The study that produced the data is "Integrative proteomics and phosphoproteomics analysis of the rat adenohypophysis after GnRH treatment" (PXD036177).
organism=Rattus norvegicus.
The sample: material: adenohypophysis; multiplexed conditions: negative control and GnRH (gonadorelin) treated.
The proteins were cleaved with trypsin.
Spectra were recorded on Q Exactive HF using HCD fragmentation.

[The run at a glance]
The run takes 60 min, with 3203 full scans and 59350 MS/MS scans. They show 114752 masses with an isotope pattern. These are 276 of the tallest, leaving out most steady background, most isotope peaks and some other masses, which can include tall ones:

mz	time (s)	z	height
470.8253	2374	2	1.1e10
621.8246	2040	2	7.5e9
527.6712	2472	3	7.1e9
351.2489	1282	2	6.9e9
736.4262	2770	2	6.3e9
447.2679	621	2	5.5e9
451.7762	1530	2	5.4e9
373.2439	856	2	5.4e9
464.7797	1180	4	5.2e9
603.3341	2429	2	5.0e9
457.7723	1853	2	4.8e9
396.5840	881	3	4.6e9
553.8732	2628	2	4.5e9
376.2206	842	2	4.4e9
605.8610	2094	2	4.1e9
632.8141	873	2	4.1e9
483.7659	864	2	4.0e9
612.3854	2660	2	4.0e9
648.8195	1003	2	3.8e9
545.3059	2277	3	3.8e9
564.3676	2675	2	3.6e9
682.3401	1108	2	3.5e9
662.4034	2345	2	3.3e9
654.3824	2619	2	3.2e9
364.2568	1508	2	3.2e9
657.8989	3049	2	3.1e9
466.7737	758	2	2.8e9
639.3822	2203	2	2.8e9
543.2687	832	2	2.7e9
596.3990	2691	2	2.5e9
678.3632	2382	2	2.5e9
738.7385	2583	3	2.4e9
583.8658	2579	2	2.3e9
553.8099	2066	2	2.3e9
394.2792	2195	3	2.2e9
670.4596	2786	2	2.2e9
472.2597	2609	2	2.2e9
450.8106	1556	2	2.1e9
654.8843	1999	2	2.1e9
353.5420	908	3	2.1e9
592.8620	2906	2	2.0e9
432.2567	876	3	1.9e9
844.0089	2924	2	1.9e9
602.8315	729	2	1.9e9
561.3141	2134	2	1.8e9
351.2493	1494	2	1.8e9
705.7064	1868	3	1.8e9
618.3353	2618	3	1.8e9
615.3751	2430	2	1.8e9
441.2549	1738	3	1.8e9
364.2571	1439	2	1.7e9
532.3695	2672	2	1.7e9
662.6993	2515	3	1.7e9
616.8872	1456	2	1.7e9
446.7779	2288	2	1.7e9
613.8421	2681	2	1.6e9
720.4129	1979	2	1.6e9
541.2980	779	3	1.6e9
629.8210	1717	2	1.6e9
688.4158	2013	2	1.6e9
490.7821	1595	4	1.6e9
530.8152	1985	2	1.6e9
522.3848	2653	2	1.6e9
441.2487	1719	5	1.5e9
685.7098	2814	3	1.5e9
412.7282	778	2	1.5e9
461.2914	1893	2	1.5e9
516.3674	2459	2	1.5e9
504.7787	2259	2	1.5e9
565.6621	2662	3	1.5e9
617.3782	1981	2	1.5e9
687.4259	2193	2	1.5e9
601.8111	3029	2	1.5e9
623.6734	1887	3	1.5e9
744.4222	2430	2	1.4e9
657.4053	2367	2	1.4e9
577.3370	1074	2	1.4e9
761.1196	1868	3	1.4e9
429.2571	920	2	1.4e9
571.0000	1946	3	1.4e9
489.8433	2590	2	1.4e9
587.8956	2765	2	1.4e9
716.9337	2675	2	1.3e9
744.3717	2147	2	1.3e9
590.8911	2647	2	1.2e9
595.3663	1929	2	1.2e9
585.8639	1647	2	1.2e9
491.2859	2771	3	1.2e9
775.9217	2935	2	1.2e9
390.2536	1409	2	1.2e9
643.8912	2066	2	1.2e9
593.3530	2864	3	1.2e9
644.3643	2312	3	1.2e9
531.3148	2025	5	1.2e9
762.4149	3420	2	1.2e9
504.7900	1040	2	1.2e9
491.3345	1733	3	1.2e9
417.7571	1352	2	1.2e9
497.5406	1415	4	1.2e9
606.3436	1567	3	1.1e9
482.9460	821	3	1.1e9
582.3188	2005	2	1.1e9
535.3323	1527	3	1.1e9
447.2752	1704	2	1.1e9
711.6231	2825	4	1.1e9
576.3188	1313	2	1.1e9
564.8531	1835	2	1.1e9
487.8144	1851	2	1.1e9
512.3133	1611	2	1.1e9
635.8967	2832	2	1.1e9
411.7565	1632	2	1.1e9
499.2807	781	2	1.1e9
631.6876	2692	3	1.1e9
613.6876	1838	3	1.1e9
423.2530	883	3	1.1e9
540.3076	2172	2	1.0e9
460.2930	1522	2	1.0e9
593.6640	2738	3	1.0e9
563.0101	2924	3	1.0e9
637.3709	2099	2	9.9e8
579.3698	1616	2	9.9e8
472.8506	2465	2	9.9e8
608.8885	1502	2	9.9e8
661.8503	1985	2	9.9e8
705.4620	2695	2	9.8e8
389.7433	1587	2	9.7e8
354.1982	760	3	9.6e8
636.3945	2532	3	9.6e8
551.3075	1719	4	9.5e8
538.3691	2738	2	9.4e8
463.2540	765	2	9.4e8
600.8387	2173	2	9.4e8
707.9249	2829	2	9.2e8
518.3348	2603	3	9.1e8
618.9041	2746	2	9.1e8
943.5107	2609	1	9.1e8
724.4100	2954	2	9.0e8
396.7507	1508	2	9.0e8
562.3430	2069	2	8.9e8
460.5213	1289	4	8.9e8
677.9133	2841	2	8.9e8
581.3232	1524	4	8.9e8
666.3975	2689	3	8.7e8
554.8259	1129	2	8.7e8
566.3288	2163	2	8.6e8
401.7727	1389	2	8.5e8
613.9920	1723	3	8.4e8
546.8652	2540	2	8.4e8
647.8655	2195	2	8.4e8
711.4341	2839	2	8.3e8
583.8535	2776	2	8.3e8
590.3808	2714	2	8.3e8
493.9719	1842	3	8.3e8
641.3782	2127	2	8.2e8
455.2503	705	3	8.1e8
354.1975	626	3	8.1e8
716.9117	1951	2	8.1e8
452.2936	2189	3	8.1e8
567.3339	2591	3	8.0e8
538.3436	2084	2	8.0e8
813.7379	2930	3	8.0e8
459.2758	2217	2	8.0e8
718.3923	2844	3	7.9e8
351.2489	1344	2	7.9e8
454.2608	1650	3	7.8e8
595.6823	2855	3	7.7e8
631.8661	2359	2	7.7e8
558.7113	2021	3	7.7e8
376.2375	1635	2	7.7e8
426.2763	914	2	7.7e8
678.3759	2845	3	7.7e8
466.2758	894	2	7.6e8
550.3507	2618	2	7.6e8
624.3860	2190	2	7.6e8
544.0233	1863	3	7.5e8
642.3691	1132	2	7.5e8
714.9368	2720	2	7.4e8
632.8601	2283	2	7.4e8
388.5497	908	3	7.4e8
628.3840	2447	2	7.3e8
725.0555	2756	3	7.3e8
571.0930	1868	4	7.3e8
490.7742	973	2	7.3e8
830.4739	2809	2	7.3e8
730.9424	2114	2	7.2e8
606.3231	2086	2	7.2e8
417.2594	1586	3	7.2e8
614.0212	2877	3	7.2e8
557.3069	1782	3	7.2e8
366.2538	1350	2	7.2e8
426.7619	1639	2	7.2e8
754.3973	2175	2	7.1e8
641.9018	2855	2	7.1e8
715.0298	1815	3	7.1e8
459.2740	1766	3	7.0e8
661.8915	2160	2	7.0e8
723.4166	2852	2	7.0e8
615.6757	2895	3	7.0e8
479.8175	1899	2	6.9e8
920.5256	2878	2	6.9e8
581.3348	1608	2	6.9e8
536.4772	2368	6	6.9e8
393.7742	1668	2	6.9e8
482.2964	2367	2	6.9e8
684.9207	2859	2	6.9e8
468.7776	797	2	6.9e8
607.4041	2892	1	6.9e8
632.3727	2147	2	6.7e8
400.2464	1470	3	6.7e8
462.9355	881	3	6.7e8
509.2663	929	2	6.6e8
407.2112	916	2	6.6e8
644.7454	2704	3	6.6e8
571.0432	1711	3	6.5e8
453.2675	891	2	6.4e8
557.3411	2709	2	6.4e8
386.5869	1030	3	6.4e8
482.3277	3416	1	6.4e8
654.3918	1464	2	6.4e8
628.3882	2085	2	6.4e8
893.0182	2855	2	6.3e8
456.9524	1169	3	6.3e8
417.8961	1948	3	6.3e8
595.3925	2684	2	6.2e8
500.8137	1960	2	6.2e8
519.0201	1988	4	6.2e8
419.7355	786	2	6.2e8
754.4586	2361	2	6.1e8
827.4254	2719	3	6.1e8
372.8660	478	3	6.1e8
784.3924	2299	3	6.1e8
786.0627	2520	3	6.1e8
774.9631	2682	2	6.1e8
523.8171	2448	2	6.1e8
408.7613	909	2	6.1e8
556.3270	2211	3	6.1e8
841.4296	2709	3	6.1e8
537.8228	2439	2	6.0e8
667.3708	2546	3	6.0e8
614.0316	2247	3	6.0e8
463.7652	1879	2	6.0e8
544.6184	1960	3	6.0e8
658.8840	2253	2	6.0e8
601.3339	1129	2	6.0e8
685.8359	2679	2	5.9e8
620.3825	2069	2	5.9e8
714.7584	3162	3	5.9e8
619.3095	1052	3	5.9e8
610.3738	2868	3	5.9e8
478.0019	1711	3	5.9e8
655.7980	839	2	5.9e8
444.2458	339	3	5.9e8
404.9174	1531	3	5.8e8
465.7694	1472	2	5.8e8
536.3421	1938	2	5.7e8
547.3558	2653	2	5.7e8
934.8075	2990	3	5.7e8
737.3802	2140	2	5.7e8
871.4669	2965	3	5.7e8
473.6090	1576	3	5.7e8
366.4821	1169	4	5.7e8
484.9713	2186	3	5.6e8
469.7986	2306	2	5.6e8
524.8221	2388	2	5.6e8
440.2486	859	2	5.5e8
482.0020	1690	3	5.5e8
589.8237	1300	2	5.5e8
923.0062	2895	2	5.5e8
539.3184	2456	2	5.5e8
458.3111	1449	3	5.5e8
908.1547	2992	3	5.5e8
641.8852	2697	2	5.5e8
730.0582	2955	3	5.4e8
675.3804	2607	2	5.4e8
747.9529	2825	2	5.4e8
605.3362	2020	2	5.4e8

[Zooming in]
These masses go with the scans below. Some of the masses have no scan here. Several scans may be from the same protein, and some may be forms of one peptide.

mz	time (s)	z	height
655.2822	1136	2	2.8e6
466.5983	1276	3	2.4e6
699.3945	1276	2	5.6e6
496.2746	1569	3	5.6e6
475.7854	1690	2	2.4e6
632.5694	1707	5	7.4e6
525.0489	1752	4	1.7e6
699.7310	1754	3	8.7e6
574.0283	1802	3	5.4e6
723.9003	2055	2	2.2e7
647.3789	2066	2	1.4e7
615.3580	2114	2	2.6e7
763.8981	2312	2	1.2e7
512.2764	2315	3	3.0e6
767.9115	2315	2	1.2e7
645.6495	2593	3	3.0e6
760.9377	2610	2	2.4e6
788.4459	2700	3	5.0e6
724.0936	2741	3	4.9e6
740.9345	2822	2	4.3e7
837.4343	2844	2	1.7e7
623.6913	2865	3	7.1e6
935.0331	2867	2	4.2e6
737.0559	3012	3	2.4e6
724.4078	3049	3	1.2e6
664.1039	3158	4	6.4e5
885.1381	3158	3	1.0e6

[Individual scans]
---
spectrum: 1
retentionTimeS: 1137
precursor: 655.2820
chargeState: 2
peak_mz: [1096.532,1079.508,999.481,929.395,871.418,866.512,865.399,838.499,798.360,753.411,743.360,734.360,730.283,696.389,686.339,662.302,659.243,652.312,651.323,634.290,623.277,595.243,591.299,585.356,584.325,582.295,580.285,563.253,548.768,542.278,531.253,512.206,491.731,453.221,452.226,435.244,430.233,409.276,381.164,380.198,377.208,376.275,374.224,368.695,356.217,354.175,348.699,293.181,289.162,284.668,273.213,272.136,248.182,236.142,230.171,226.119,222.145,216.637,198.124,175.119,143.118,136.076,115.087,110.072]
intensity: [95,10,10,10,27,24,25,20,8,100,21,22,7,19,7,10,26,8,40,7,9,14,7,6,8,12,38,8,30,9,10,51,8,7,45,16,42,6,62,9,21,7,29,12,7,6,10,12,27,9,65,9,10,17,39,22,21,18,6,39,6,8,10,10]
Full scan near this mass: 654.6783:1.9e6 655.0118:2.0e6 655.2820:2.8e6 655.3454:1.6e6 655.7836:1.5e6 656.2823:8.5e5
Sequence: [TMT6plex]-C[Trioxidation]MM[Oxidation]AQYNR (0.90)
From: Stress-induced-phosphoprotein 1 (Stip1, O35814)
Peak identities: 136.076 [imm. Y] | 175.119 [y1] | 230.171 [cleaved tag] | 272.136 [y2-17] | 289.162 [y2] | 381.164 [b1] | 452.226 [y3] | 512.206 [b2] | 563.253 [y4-17] | 580.285 [y4] | 595.243 [b3-64] | 634.290 [y5-17] | 651.323 [y5] | 659.243 [b3] | 730.283 [b4] | 734.360 [y6-64] | 798.360 [y6] | 865.399 [y7-64] | 929.395 [y7]

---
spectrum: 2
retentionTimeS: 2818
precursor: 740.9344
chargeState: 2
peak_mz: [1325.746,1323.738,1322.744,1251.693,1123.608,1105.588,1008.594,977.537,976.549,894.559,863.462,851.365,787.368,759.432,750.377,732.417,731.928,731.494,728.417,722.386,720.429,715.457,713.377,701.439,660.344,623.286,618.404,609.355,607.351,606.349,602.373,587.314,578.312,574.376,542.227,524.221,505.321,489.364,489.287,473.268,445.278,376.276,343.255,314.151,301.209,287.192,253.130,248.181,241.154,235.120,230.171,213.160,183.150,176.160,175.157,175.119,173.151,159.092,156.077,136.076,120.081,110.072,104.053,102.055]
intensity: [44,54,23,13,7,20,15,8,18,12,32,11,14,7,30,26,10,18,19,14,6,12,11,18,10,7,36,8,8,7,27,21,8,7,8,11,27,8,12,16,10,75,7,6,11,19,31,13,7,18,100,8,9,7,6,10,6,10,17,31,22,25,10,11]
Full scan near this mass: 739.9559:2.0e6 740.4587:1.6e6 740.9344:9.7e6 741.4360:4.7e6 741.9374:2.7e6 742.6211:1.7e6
Sequence: [TMT6plex]-GWNYILEK[TMT6plex] (0.99)
From: Nicotinamide phosphoribosyltransferase (Nampt, Q80Z29)
Peak identities: 102.055 [imm. E] | 136.076 [imm. Y] | 159.092 [imm. W] | 230.171 [cleaved tag] | 287.192 [b1] | 376.276 [y1] | 445.278 [a2] | 473.268 [b2] | 505.321 [y2] | 587.314 [b3] | 618.404 [y3] | 722.386 [a4] | 731.494 [y4] | 731.928 [parent-18^2] | 732.417 [parent-17^2] | 750.377 [b4] | 863.462 [b5] | 894.559 [y5] | 976.549 [b6] | 1008.594 [y6] | 1105.588 [b7]

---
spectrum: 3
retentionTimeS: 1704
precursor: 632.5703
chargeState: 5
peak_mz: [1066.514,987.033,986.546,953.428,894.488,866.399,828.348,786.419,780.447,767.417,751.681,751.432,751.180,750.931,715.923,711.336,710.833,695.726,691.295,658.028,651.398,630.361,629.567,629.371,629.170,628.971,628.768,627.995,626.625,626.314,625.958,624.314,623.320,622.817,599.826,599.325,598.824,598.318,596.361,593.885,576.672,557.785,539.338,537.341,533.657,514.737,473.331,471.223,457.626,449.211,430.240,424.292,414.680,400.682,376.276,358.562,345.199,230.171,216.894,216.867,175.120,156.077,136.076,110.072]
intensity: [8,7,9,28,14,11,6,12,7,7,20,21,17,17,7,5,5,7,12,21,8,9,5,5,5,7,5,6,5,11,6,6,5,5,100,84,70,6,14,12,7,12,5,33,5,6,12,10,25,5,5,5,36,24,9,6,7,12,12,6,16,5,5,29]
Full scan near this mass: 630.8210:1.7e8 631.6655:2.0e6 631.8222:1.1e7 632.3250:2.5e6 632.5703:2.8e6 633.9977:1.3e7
Sequence: [TMT6plex]-K[TMT6plex]EAK[TMT6plex]PEPMEEDLPENK[TMT6plex]K[TMT6plex] at M+1 (0.99)
From: Stress-induced-phosphoprotein 1 (Stip1, O35814)
Peak identities: 230.171 [cleaved tag] | 358.562 [y5^3] | 376.276 [y1] | 424.292 [y3^2] | 457.626 [b6^3] | 533.657 [b8^3] | 537.341 [y5^2] | 576.672 [b9^3] | 593.885 [y6^2] | 628.768 [parent-18^5] | 628.971 [parent-17^5] | 629.170 [parent-17^5+i] | 629.371 [parent-17^5+2i] | 629.567 [parent-17^5+3i] | 651.398 [y7^2] | 658.028 [b11^3] | 695.726 [b12^3] | 715.923 [y8^2] | 780.447 [y9^2] | 894.488 [y11^2] | 986.546 [b11^2]

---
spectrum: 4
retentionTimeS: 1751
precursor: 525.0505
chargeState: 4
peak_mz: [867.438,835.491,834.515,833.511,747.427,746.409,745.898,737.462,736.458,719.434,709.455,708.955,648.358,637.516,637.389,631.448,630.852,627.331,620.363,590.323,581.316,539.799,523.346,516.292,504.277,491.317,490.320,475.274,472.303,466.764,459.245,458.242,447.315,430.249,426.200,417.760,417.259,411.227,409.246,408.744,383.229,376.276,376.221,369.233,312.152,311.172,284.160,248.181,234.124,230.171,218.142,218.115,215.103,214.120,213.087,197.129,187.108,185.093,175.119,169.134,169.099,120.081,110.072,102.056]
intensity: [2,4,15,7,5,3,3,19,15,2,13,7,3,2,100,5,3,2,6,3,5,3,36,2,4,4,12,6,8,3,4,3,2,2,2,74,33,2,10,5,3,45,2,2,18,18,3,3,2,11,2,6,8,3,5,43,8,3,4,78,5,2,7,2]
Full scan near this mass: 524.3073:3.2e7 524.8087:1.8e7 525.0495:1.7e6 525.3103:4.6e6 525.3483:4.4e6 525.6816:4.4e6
Sequence: [TMT6plex]-NDVLAHQATVETVNK[TMT6plex] (0.90)
From: Microtubule-actin cross-linking factor 1 (Macf1, D3ZHV2)
Peak identities: 102.056 [imm. E] | 110.072 [imm. H] | 230.171 [cleaved tag] | 376.276 [y1] | 459.245 [b2] | 490.320 [y2] | 504.277 [b7^2] | 539.799 [b8^2] | 581.316 [b9-18^2] | 590.323 [b9^2] | 630.852 [b10-18^2] | 745.898 [b12-18^2]

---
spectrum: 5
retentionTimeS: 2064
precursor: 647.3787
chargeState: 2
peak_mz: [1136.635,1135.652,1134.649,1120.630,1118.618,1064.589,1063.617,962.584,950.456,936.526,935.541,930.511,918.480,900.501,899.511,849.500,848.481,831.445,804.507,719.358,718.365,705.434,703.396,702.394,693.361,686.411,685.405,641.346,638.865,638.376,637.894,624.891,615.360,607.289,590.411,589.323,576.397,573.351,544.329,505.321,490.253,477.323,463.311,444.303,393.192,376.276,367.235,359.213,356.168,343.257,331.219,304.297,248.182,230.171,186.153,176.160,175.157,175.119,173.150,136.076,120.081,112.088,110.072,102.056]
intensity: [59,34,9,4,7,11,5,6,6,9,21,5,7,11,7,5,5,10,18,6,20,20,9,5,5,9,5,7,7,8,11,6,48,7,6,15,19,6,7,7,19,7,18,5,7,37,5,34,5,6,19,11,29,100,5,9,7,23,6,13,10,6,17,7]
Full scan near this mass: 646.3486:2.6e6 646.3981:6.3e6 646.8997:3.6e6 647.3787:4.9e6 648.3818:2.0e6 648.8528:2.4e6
Sequence: [TMT6plex]-EMVELSK[TMT6plex] (0.99)
From: Vacuolar protein-sorting-associated protein 36 (Vps36, P0C0A2)
Peak identities: 102.056 [imm. E] | 230.171 [cleaved tag] | 331.219 [a1] | 359.213 [b1] | 376.276 [y1] | 463.311 [y2] | 490.253 [b2] | 576.397 [y3] | 589.323 [b3] | 638.376 [parent-18^2] | 638.865 [parent-17^2] | 705.434 [y4] | 718.365 [b4] | 804.507 [y5] | 831.445 [b5] | 918.480 [b6] | 935.541 [y6]

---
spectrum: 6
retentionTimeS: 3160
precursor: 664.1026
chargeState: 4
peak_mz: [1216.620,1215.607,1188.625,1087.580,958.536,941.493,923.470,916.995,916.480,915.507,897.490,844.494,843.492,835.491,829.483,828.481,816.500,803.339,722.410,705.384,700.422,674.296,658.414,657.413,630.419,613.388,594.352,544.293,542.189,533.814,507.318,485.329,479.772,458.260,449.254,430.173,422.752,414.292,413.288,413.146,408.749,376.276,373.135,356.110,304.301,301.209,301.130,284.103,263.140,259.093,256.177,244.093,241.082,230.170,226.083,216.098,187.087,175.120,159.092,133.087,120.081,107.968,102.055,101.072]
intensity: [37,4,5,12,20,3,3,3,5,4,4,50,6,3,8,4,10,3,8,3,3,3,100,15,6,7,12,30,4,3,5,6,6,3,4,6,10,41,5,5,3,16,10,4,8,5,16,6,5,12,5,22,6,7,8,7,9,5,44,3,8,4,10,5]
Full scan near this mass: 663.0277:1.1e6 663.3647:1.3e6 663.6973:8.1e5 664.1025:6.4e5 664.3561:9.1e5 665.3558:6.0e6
Sequence: [TMT6plex]-AIAQSQSVQESMESLLQSMK[TMT6plex] (0.99)
From: Microtubule-actin cross-linking factor 1 (Macf1, D3ZHV2)
Peak identities: 101.072 [imm. Q] | 102.055 [imm. E] | 230.170 [cleaved tag] | 301.209 [b1] | 376.276 [y1] | 414.292 [b2] | 485.329 [b3] | 507.318 [y2] | 594.352 [y3] | 613.388 [b4] | 700.422 [b5] | 705.384 [y4-17] | 722.410 [y4] | 828.481 [b6] | 835.491 [y5] | 915.507 [b7]

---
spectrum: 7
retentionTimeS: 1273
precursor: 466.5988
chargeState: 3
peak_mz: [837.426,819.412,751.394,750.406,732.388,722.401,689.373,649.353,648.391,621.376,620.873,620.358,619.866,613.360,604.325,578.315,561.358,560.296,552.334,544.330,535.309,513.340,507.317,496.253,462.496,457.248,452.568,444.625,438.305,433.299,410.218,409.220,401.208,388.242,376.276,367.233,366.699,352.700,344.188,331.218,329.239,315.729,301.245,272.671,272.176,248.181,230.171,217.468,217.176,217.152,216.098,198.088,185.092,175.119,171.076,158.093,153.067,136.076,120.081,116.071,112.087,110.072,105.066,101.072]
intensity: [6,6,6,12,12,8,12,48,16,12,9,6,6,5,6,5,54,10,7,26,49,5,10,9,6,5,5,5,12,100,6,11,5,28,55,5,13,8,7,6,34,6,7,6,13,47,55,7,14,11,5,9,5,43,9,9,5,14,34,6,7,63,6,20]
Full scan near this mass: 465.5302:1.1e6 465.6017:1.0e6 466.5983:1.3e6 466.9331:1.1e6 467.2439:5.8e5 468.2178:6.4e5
Sequence: [TMT6plex]-TGFNTSQGK[TMT6plex] (0.99)
From: Endoplasmic reticulum transmembrane helix translocase (Atp13a1, A6KAB6)
Peak identities: 101.072 [imm. Q] | 120.081 [imm. F] | 198.088 [int(NT-18)] | 216.098 [int(NT)] | 217.152 [y2^2] | 230.171 [cleaved tag] | 272.671 [y3-17^2] | 331.218 [b1] | 376.276 [y1] | 388.242 [b2] | 433.299 [y2] | 507.317 [a3] | 535.309 [b3] | 544.330 [y3-17] | 561.358 [y3] | 648.391 [y4] | 649.353 [b4] | 722.401 [a5] | 732.388 [b5-18] | 750.406 [b5] | 819.412 [b6-18] | 837.426 [b6]

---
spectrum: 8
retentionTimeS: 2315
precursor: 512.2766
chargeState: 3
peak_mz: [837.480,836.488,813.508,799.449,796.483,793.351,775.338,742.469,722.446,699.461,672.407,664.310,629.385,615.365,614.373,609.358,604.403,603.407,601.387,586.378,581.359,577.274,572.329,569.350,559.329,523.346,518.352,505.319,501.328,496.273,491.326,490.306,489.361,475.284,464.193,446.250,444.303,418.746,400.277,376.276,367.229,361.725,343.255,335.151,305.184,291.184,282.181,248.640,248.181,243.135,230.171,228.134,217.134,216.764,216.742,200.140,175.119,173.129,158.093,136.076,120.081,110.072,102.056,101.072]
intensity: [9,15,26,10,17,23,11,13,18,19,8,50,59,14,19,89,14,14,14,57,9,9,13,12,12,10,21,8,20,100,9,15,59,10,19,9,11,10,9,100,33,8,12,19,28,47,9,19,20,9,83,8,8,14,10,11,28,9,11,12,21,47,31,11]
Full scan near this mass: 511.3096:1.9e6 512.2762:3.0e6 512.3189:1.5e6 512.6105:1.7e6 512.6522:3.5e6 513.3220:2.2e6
Sequence: [TMT6plex]-ITGQLESLEC[Carbamidomethyl]R (0.99)
From: Microtubule-actin cross-linking factor 1 (Macf1, D3ZHV2)
Peak identities: 101.072 [imm. Q] | 102.056 [imm. E] | 158.093 [y1-17] | 175.119 [y1] | 230.171 [cleaved tag] | 335.151 [y2] | 343.255 [b1] | 444.303 [b2] | 464.193 [y3] | 501.328 [b3] | 577.274 [y4] | 601.387 [a4] | 629.385 [b4] | 664.310 [y5] | 742.469 [b5] | 775.338 [y6-18] | 793.351 [y6]

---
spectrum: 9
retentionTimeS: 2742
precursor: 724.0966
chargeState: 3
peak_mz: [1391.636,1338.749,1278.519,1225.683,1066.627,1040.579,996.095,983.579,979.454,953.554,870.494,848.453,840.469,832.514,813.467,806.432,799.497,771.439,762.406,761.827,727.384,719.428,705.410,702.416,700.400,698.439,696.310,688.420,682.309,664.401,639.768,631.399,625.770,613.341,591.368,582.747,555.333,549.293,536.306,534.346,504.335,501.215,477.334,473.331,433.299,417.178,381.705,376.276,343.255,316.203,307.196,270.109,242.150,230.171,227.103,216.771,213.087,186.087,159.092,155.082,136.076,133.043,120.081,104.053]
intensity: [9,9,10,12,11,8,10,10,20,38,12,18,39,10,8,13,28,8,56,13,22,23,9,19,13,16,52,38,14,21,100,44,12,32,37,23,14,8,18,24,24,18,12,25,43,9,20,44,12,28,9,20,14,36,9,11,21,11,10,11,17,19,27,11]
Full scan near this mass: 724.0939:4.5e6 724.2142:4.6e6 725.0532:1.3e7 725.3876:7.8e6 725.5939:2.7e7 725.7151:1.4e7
Sequence: [TMT6plex]-LQQVN[Deamidated]GLGQGLIQSAGK[TMT6plex] (0.99)
From: Microtubule-actin cross-linking factor 1 (Macf1, D3ZHV2)
Peak identities: 230.171 [cleaved tag] | 343.255 [b1] | 376.276 [y1] | 433.299 [y2] | 504.335 [y3] | 591.368 [y4] | 698.439 [b4] | 719.428 [y5] | 813.467 [b5] | 832.514 [y6] | 870.494 [b6] | 983.579 [b7] | 1225.683 [b10] | 1338.749 [b11]

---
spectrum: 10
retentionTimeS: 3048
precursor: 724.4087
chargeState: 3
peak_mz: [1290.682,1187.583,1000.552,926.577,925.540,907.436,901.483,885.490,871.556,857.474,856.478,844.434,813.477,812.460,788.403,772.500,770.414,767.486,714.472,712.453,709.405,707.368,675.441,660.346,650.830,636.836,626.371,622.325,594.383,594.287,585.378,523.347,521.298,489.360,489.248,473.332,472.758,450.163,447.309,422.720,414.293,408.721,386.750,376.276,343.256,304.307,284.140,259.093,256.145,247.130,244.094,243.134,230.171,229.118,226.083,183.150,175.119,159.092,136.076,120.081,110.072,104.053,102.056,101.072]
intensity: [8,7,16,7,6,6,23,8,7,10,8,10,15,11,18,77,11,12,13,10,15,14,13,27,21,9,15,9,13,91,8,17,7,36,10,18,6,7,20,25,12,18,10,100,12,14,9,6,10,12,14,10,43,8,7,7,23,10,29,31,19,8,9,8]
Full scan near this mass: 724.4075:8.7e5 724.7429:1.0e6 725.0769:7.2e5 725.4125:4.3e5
Sequence: [TMT6plex]-YQWHVEDLVPWIK[TMT6plex] (0.99)
From: Microtubule-actin cross-linking factor 1 (Macf1, D3ZHV2)
Peak identities: 101.072 [imm. Q] | 102.056 [imm. E] | 110.072 [imm. H] | 136.076 [imm. Y] | 159.092 [imm. W] | 229.118 [int(VE)] | 230.171 [cleaved tag] | 256.145 [int(PW-28)] | 284.140 [int(PW)] | 376.276 [y1] | 386.750 [y4^2] | 422.720 [b4^2] | 489.360 [y2] | 521.298 [b2] | 594.287 [b7^2] | 650.830 [b8^2] | 675.441 [y3] | 707.368 [b3] | 772.500 [y4] | 844.434 [b4] | 871.556 [y5] | 1187.583 [b7]

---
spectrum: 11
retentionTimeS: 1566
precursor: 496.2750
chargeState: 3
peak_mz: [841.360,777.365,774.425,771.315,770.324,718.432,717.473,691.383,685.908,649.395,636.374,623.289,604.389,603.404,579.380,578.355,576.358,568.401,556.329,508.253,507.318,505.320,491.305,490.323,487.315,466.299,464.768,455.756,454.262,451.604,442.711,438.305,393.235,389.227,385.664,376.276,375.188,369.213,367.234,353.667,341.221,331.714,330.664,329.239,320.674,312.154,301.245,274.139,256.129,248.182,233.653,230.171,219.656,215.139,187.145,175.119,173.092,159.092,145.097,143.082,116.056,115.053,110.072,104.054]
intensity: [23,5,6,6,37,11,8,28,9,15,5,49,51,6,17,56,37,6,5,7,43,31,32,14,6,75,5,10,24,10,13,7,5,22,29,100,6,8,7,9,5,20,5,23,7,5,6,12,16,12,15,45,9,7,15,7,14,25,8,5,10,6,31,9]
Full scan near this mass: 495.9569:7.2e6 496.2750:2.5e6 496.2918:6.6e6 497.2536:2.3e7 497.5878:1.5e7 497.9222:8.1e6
Sequence: [TMT6plex]-SHWEDLNK[TMT6plex] (0.98)
From: Microtubule-actin cross-linking factor 1 (Macf1, D3ZHV2)
Peak identities: 110.072 [imm. H] | 159.092 [imm. W] | 230.171 [cleaved tag] | 320.674 [b3^2] | 376.276 [y1] | 442.711 [b5^2] | 454.262 [b2] | 490.323 [y2] | 603.404 [y3] | 718.432 [y4]
Probably mixed in: [TMT6plex]-YDDM[Oxidation]AAAMK[TMT6plex], charge 3, m/z 497.25; its peaks: 507.318 [y2] | 578.355 [y3] | 623.289 [b3] | 649.395 [y4] | 770.324 [b4] | 841.360 [b5]

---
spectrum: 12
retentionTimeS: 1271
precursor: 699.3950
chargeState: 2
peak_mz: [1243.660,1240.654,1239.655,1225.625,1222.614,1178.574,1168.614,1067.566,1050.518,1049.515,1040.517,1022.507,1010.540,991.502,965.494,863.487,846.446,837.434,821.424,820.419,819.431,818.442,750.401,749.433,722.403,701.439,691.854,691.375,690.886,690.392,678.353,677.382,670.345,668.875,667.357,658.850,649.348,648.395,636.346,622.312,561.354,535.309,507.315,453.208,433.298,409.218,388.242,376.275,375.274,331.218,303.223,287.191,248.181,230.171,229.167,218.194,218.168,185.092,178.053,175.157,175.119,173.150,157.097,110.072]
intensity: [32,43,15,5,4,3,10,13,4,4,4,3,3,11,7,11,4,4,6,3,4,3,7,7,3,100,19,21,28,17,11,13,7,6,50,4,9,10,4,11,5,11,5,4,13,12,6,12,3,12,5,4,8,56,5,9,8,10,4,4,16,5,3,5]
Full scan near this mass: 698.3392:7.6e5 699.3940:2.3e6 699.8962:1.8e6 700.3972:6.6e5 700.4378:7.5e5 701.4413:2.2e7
Same neutral mass as scan 7, at another charge and at about the same time. Recurring here: scan 7's b3, b4, b5, b6, y1, y2, y3 and y4.
Sequence: [TMT6plex]-TGFNTSQGK[TMT6plex] (0.99)
From: Endoplasmic reticulum transmembrane helix translocase (Atp13a1, A6KAB6)
Peak identities: 230.171 [cleaved tag] | 303.223 [a1] | 331.218 [b1] | 376.275 [y1] | 388.242 [b2] | 433.298 [y2] | 507.315 [a3] | 535.309 [b3] | 561.354 [y3] | 648.395 [y4] | 649.348 [b4] | 690.392 [parent-18^2] | 690.886 [parent-17^2] | 722.403 [a5] | 749.433 [y5] | 750.401 [b5] | 819.431 [b6-18] | 820.419 [b6-17] | 837.434 [b6] | 846.446 [y6-17] | 863.487 [y6] | 965.494 [b7] | 1010.540 [y7] | 1022.507 [b8] | 1067.566 [y8]

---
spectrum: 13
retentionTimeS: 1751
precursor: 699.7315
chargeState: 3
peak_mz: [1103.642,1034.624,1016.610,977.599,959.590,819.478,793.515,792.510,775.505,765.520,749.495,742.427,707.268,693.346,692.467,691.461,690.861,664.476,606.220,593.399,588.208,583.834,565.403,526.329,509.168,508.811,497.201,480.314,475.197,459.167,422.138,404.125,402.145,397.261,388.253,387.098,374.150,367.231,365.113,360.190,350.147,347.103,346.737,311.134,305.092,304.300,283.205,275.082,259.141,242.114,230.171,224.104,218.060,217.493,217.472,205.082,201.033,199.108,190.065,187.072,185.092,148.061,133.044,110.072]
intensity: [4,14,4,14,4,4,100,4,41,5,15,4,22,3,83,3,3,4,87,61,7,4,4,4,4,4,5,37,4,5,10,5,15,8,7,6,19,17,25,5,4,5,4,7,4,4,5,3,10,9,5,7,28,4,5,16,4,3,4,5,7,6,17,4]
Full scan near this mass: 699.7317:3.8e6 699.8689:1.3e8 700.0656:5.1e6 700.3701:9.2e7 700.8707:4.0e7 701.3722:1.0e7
Sequence: [TMT6plex]-NDVLAHQATVETVNK[TMT6plex] (0.60)
From: Microtubule-actin cross-linking factor 1 (Macf1, D3ZHV2), if the peptide is right
Peak identities: 110.072 [imm. H] | 230.171 [cleaved tag] | 742.427 [b5] | 819.478 [y5]

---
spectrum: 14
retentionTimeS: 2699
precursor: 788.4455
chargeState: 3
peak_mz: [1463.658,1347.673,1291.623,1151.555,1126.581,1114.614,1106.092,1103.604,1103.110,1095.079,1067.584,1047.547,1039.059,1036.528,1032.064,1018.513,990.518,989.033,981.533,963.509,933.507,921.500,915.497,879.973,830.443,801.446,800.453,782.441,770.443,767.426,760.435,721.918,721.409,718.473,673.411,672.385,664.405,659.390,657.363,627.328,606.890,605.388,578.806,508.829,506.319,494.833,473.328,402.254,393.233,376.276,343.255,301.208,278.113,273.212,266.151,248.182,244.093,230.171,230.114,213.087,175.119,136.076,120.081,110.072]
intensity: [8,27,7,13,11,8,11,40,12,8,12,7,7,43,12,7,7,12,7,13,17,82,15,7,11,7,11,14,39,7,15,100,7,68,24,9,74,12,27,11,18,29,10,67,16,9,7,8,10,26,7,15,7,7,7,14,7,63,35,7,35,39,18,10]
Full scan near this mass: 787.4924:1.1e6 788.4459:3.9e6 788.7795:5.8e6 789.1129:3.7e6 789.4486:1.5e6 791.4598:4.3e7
Sequence: [TMT6plex]-ATSGLK[TMT6plex]PVDN[Deamidated]GC[Carbamidomethyl]VAFVLR (0.99)
From: Endoplasmic reticulum transmembrane helix translocase (Atp13a1, A6KAB6)
Peak identities: 120.081 [imm. F] | 175.119 [y1] | 230.171 [cleaved tag] | 273.212 [a1] | 301.208 [b1] | 402.254 [b2] | 508.829 [b6^2] | 606.890 [b8^2] | 659.390 [b5] | 664.405 [b9^2] | 721.918 [b10^2] | 782.441 [parent-18^3] | 830.443 [b12^2] | 879.973 [b13^2] | 915.497 [b14^2] | 921.500 [y8] | 981.533 [y16^2] | 989.033 [b15^2] | 1032.064 [y17^2] | 1036.528 [y9] | 1151.555 [y10] | 1347.673 [y12]

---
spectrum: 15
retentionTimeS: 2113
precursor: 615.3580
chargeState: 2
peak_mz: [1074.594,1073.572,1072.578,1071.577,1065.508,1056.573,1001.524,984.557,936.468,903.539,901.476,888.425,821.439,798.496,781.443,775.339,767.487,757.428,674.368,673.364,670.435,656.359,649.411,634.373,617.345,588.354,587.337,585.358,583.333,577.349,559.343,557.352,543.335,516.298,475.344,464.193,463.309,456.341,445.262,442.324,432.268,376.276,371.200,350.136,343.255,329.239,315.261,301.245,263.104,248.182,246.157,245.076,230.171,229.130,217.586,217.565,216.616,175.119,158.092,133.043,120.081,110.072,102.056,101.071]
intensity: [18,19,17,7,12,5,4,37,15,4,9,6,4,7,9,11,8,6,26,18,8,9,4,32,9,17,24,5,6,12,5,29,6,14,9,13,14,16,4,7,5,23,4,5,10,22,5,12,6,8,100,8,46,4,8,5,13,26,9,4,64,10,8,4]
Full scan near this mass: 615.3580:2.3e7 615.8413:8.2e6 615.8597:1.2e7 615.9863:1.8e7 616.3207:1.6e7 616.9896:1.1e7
Sequence: [TMT6plex]-VLDLQADAR (0.99)
From: Endoplasmic reticulum transmembrane helix translocase (Atp13a1, A6KAB6)
Peak identities: 101.071 [imm. Q] | 158.092 [y1-17] | 175.119 [y1] | 216.616 [y4^2] | 229.130 [y2-17] | 230.171 [cleaved tag] | 246.157 [y2] | 301.245 [a1] | 329.239 [b1] | 442.324 [b2] | 557.352 [b3] | 670.435 [b4] | 673.364 [y6] | 798.496 [b5] | 901.476 [y8] | 984.557 [b7]

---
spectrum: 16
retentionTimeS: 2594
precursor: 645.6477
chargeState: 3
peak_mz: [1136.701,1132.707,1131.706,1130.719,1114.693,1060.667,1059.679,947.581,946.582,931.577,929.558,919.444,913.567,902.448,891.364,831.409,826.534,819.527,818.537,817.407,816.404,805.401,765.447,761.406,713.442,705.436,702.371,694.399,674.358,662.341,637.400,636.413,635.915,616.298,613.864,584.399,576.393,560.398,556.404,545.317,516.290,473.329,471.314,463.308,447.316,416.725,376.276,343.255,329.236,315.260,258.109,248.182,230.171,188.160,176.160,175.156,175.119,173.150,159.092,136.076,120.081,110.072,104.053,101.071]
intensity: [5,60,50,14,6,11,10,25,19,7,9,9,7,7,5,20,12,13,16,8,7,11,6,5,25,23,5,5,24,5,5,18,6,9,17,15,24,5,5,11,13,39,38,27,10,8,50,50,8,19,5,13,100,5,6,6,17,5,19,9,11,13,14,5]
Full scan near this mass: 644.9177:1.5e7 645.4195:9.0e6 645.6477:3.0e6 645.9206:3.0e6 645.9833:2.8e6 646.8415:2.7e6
Sequence: [TMT6plex]-SIDEMNNAWENLNR (0.90)
From: Microtubule-actin cross-linking factor 1 (Macf1, D3ZHV2)
Peak identities: 104.053 [imm. M] | 159.092 [imm. W] | 175.119 [y1] | 230.171 [cleaved tag] | 516.290 [y4] | 545.317 [b3] | 674.358 [b4] | 805.401 [b5] | 831.409 [y6] | 902.448 [y7] | 919.444 [b6]
Probably mixed in: [TMT6plex]-LQLELSK[TMT6plex], charge 2, m/z 644.92; its peaks: 376.276 [y1] | 463.308 [y2] | 471.314 [b2] | 576.393 [y3] | 584.399 [b3] | 705.436 [y4] | 713.442 [b4] | 946.582 [y6]

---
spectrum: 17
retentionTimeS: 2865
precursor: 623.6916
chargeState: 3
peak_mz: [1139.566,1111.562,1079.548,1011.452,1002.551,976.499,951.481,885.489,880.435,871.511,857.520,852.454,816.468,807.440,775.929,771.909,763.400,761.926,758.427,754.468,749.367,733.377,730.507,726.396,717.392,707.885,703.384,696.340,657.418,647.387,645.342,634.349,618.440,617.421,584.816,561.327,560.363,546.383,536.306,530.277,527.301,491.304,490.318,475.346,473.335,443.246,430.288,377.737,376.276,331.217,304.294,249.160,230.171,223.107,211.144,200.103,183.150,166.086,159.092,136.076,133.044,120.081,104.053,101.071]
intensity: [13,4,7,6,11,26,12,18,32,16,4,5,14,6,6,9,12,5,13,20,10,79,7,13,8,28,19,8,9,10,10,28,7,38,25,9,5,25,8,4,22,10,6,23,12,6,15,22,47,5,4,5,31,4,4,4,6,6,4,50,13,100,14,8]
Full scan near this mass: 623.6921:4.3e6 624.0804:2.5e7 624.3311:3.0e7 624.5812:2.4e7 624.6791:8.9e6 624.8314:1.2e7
Sequence: [TMT6plex]-LGSTDLC[Carbamidomethyl]YIAAVK[TMT6plex] (0.98)
From: Endoplasmic reticulum transmembrane helix translocase (Atp13a1, A6KAB6)
Peak identities: 133.044 [imm. C(cam)] | 136.076 [imm. Y] | 230.171 [cleaved tag] | 376.276 [y1] | 475.346 [y2] | 527.301 [y7^2] | 546.383 [y3] | 617.421 [y4] | 703.384 [b5] | 726.396 [y11-18^2] | 730.507 [y5] | 816.468 [b6] | 976.499 [b7] | 1111.562 [a8] | 1139.566 [b8]

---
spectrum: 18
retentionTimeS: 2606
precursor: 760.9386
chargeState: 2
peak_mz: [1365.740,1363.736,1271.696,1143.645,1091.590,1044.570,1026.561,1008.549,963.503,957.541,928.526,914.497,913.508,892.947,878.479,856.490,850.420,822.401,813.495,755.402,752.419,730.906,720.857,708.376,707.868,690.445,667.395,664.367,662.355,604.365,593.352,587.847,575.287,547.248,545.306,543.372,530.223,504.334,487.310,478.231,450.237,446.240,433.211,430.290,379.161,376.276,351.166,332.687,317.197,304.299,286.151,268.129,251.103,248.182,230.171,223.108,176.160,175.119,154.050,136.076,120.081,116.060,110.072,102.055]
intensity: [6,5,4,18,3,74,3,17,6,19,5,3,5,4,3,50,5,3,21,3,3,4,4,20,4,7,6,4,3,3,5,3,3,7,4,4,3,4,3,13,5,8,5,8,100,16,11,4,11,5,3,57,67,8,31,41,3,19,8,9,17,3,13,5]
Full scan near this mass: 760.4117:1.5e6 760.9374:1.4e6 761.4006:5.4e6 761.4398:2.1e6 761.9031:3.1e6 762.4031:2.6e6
Sequence: [TMT6plex]-SLYN[Deamidated]GLVAGLQR (0.65)
From: Dicarboxylate carrier UCP2 (Ucp2, P56500), if the peptide is right
Peak identities: 136.076 [imm. Y] | 175.119 [y1] | 230.171 [cleaved tag] | 286.151 [y2-17] | 317.197 [b1] | 430.290 [b2] | 593.352 [b3] | 708.376 [b4] | 752.419 [parent-17^2] | 813.495 [y8] | 878.479 [b6] | 928.526 [y9] | 1091.590 [y10]

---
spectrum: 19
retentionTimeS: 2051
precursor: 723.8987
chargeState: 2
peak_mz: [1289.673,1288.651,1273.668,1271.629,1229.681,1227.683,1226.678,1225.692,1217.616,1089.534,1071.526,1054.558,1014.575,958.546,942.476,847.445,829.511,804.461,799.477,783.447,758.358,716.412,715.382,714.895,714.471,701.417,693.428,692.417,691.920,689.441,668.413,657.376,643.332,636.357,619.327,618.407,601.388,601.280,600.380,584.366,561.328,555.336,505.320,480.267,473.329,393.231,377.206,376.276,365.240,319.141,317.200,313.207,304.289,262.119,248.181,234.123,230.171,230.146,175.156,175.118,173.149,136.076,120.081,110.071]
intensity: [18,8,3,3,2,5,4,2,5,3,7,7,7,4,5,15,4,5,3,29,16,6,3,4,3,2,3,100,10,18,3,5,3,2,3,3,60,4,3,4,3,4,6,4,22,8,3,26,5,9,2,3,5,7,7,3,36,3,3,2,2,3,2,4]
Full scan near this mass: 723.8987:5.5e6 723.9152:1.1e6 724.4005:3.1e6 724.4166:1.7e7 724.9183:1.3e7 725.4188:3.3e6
Sequence: [TMT6plex]-YSYDALEK[TMT6plex] (0.99)
From: Endoplasmic reticulum transmembrane helix translocase (Atp13a1, A6KAB6)
Peak identities: 136.076 [imm. Y] | 230.171 [cleaved tag] | 365.240 [a1] | 376.276 [y1] | 393.231 [b1] | 480.267 [b2] | 505.320 [y2] | 600.380 [y3-18] | 601.388 [y3-17] | 618.407 [y3] | 643.332 [b3] | 689.441 [y4] | 714.895 [parent-18^2] | 715.382 [parent-17^2] | 758.358 [b4] | 804.461 [y5] | 942.476 [b6] | 1054.558 [y7] | 1071.526 [b7]

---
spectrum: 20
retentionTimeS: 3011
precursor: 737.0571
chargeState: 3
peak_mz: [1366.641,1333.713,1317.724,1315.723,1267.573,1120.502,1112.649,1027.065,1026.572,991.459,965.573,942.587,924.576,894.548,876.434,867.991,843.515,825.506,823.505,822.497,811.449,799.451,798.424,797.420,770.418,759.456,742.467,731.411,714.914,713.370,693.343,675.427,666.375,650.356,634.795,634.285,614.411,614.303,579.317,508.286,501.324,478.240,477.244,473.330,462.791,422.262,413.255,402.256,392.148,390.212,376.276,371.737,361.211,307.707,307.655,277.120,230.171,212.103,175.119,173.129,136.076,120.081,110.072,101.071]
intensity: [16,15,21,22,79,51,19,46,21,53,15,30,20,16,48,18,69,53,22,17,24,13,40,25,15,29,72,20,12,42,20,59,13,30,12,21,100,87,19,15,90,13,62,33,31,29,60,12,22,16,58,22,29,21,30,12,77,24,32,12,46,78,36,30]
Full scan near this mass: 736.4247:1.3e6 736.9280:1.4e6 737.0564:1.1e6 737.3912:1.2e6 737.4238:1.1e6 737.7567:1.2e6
Sequence: [TMT6plex]-ATVLQTVFEDYVHSSQR (0.99)
From: ATP-dependent RNA helicase (Ddx31, A6JTQ2)
Peak identities: 101.071 [imm. Q] | 110.072 [imm. H] | 120.081 [imm. F] | 136.076 [imm. Y] | 175.119 [y1] | 230.171 [cleaved tag] | 277.120 [int(FE)] | 307.655 [y5^2] | 390.212 [y3] | 392.148 [int(FED)] | 402.256 [b2] | 473.330 [a3] | 477.244 [y4] | 501.324 [b3] | 614.303 [y5] | 614.411 [b4] | 634.285 [y10^2] | 713.370 [y6] | 742.467 [b5] | 825.506 [b6-18] | 843.515 [b6] | 876.434 [y7] | 924.576 [b7-18] | 942.587 [b7] | 991.459 [y8] | 1120.502 [y9] | 1267.573 [y10] | 1315.723 [b10-18] | 1333.713 [b10] | 1366.641 [y11]
Probably mixed in: [TMT6plex]-MFAAFPTTK[TMT6plex], charge 2, m/z 736.43; its peaks: 376.276 [y1] | 579.317 [b3] | 650.356 [b4] | 675.427 [y4] | 797.420 [b5] | 822.497 [y5]

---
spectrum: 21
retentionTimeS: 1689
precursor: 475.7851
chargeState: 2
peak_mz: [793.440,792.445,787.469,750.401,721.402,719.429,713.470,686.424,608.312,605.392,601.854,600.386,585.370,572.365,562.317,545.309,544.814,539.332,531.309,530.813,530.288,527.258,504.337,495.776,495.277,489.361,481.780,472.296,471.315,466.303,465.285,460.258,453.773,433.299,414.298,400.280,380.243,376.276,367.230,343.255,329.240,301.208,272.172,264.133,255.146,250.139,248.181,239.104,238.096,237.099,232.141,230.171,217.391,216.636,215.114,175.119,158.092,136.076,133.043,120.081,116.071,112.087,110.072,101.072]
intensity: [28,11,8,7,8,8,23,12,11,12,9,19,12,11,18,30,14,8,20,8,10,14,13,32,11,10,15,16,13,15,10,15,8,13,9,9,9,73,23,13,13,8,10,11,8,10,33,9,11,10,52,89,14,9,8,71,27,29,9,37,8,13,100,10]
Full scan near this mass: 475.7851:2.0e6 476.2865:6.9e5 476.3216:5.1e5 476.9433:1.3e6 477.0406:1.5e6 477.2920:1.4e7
Sequence: [TMT6plex]-LAGTFGR (0.98)
From: Dynein axonemal assembly factor 9 (Dnaaf9, A0ABK0LQG3)
Peak identities: 112.087 [imm. R-17] | 120.081 [imm. F] | 158.092 [y1-17] | 175.119 [y1] | 215.114 [y2-17] | 230.171 [cleaved tag] | 232.141 [y2] | 343.255 [b1] | 414.298 [b2] | 471.315 [b3] | 572.365 [b4] | 608.312 [y6] | 719.429 [b5]

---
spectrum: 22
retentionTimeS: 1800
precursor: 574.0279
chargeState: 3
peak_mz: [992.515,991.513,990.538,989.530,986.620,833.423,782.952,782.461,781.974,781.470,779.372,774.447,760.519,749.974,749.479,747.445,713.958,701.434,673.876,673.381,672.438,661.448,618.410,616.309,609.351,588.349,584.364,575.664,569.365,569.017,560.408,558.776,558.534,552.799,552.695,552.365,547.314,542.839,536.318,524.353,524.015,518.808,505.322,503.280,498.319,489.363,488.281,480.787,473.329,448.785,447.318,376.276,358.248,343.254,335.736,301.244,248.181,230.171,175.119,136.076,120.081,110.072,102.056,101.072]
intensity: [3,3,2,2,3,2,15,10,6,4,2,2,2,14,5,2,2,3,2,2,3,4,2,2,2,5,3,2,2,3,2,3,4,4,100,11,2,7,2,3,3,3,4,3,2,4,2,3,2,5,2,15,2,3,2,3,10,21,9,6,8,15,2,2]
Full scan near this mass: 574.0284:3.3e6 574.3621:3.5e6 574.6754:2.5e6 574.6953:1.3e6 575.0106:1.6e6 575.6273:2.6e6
Sequence: [TMT6plex]-M[Oxidation]K[TMT6plex]PEVTALK[TMT6plex] (0.90)
From: ethanolamine kinase (Etnk1, A6IMX1)
Peak identities: 102.056 [imm. E] | 230.171 [cleaved tag] | 376.276 [y1] | 480.787 [b4^2] | 489.363 [y2] | 552.695 [parent-64^3] | 560.408 [y3] | 661.448 [y4] | 672.438 [y8^2] | 760.519 [y5] | 986.620 [y7]

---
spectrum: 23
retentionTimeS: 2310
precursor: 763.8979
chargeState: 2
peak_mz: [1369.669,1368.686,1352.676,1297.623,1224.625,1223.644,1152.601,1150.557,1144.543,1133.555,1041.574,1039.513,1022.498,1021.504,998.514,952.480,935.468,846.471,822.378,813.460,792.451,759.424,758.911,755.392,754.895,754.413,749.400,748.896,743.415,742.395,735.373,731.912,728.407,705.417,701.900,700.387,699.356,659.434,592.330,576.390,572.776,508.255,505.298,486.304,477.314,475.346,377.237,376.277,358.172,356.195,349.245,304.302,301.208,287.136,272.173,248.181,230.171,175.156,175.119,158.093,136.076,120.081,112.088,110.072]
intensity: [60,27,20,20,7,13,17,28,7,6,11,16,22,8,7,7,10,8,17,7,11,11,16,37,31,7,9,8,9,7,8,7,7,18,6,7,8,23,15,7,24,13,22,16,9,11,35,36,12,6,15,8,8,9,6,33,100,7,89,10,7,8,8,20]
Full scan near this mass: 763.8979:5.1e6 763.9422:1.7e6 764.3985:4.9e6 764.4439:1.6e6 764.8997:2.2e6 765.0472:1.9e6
Sequence: [TMT6plex]-FQSLSC[Carbamidomethyl]SLAER (0.99)
From: Microtubule-actin cross-linking factor 1 (Macf1, D3ZHV2)
Peak identities: 112.088 [imm. R-17] | 120.081 [imm. F] | 158.093 [y1-17] | 175.119 [y1] | 230.171 [cleaved tag] | 287.136 [y2-17] | 349.245 [a1] | 358.172 [y3-17] | 377.237 [b1] | 505.298 [b2] | 592.330 [b3] | 705.417 [b4] | 754.895 [parent-18^2] | 755.392 [parent-17^2] | 792.451 [b5] | 822.378 [y7] | 935.468 [y8] | 952.480 [b6] | 1021.504 [b7-18] | 1022.498 [y9] | 1039.513 [b7] | 1150.557 [y10] | 1152.601 [b8] | 1223.644 [b9] | 1352.676 [b10]

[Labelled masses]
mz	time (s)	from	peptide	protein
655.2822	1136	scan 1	[TMT6plex]-C[Trioxidation]MM[Oxidation]AQYNR	Stip1
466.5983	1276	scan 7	[TMT6plex]-TGFNTSQGK[TMT6plex]	Atp13a1
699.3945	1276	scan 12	[TMT6plex]-TGFNTSQGK[TMT6plex]	Atp13a1
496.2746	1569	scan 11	[TMT6plex]-SHWEDLNK[TMT6plex]	Macf1
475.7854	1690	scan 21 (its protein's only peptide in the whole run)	[TMT6plex]-LAGTFGR	Dnaaf9 (rests on one peptide)
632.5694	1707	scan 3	[TMT6plex]-K[TMT6plex]EAK[TMT6plex]PEPMEEDLPENK[TMT6plex]K[TMT6plex] at M+1	Stip1
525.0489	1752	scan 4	[TMT6plex]-NDVLAHQATVETVNK[TMT6plex]	Macf1
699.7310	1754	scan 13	[TMT6plex]-NDVLAHQATVETVNK[TMT6plex] (uncertain)	Macf1, if the peptide is right
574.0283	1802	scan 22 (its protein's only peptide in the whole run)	[TMT6plex]-M[Oxidation]K[TMT6plex]PEVTALK[TMT6plex]	Etnk1 (rests on one peptide)
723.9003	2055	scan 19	[TMT6plex]-YSYDALEK[TMT6plex]	Atp13a1
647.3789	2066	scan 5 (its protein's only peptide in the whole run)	[TMT6plex]-EMVELSK[TMT6plex]	Vps36 (rests on one peptide)
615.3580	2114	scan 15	[TMT6plex]-VLDLQADAR	Atp13a1
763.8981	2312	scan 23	[TMT6plex]-FQSLSC[Carbamidomethyl]SLAER	Macf1
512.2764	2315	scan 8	[TMT6plex]-ITGQLESLEC[Carbamidomethyl]R	Macf1
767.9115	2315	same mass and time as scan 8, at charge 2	[TMT6plex]-ITGQLESLEC[Carbamidomethyl]R	Macf1
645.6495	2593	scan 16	[TMT6plex]-SIDEMNNAWENLNR	Macf1
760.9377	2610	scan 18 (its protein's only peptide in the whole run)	[TMT6plex]-SLYN[Deamidated]GLVAGLQR (uncertain)	Ucp2, if the peptide is right (rests on one peptide)
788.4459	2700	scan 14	[TMT6plex]-ATSGLK[TMT6plex]PVDN[Deamidated]GC[Carbamidomethyl]VAFVLR	Atp13a1
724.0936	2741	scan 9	[TMT6plex]-LQQVN[Deamidated]GLGQGLIQSAGK[TMT6plex]	Macf1
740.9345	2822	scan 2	[TMT6plex]-GWNYILEK[TMT6plex]	Nampt
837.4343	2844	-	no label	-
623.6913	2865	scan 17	[TMT6plex]-LGSTDLC[Carbamidomethyl]YIAAVK[TMT6plex]	Atp13a1
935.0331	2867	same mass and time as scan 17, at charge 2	[TMT6plex]-LGSTDLC[Carbamidomethyl]YIAAVK[TMT6plex]	Atp13a1
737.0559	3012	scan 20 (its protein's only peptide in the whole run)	[TMT6plex]-ATVLQTVFEDYVHSSQR	Ddx31 (rests on one peptide)
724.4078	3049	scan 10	[TMT6plex]-YQWHVEDLVPWIK[TMT6plex]	Macf1
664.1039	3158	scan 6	[TMT6plex]-AIAQSQSVQESMESLLQSMK[TMT6plex]	Macf1
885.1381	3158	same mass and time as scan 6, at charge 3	[TMT6plex]-AIAQSQSVQESMESLLQSMK[TMT6plex]	Macf1

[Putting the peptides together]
- Scans 1 and 3: 2 peptides of Stress-induced-phosphoprotein 1 (Stip1, O35814). These scans cover residues 207-223 and 471-478 of its 543 residues.
- Scans 4, 6, 8, 9, 10, 11, 16 and 23: 8 peptides of Microtubule-actin cross-linking factor 1 (Macf1, D3ZHV2). These scans cover residues 2026-2036, 2043-2062, 2820-2827, 2846-2858, 3224-3240, 3356-3366, 4128-4141 and 4313-4327 of its 5430 residues. Scan 13 may belong here too.
- Scans 7, 12, 14, 15, 17 and 19: 5 peptides of Endoplasmic reticulum transmembrane helix translocase (Atp13a1, A6KAB6). These scans cover residues 173-180, 366-374, 393-419 and 636-648 of its 1197 residues.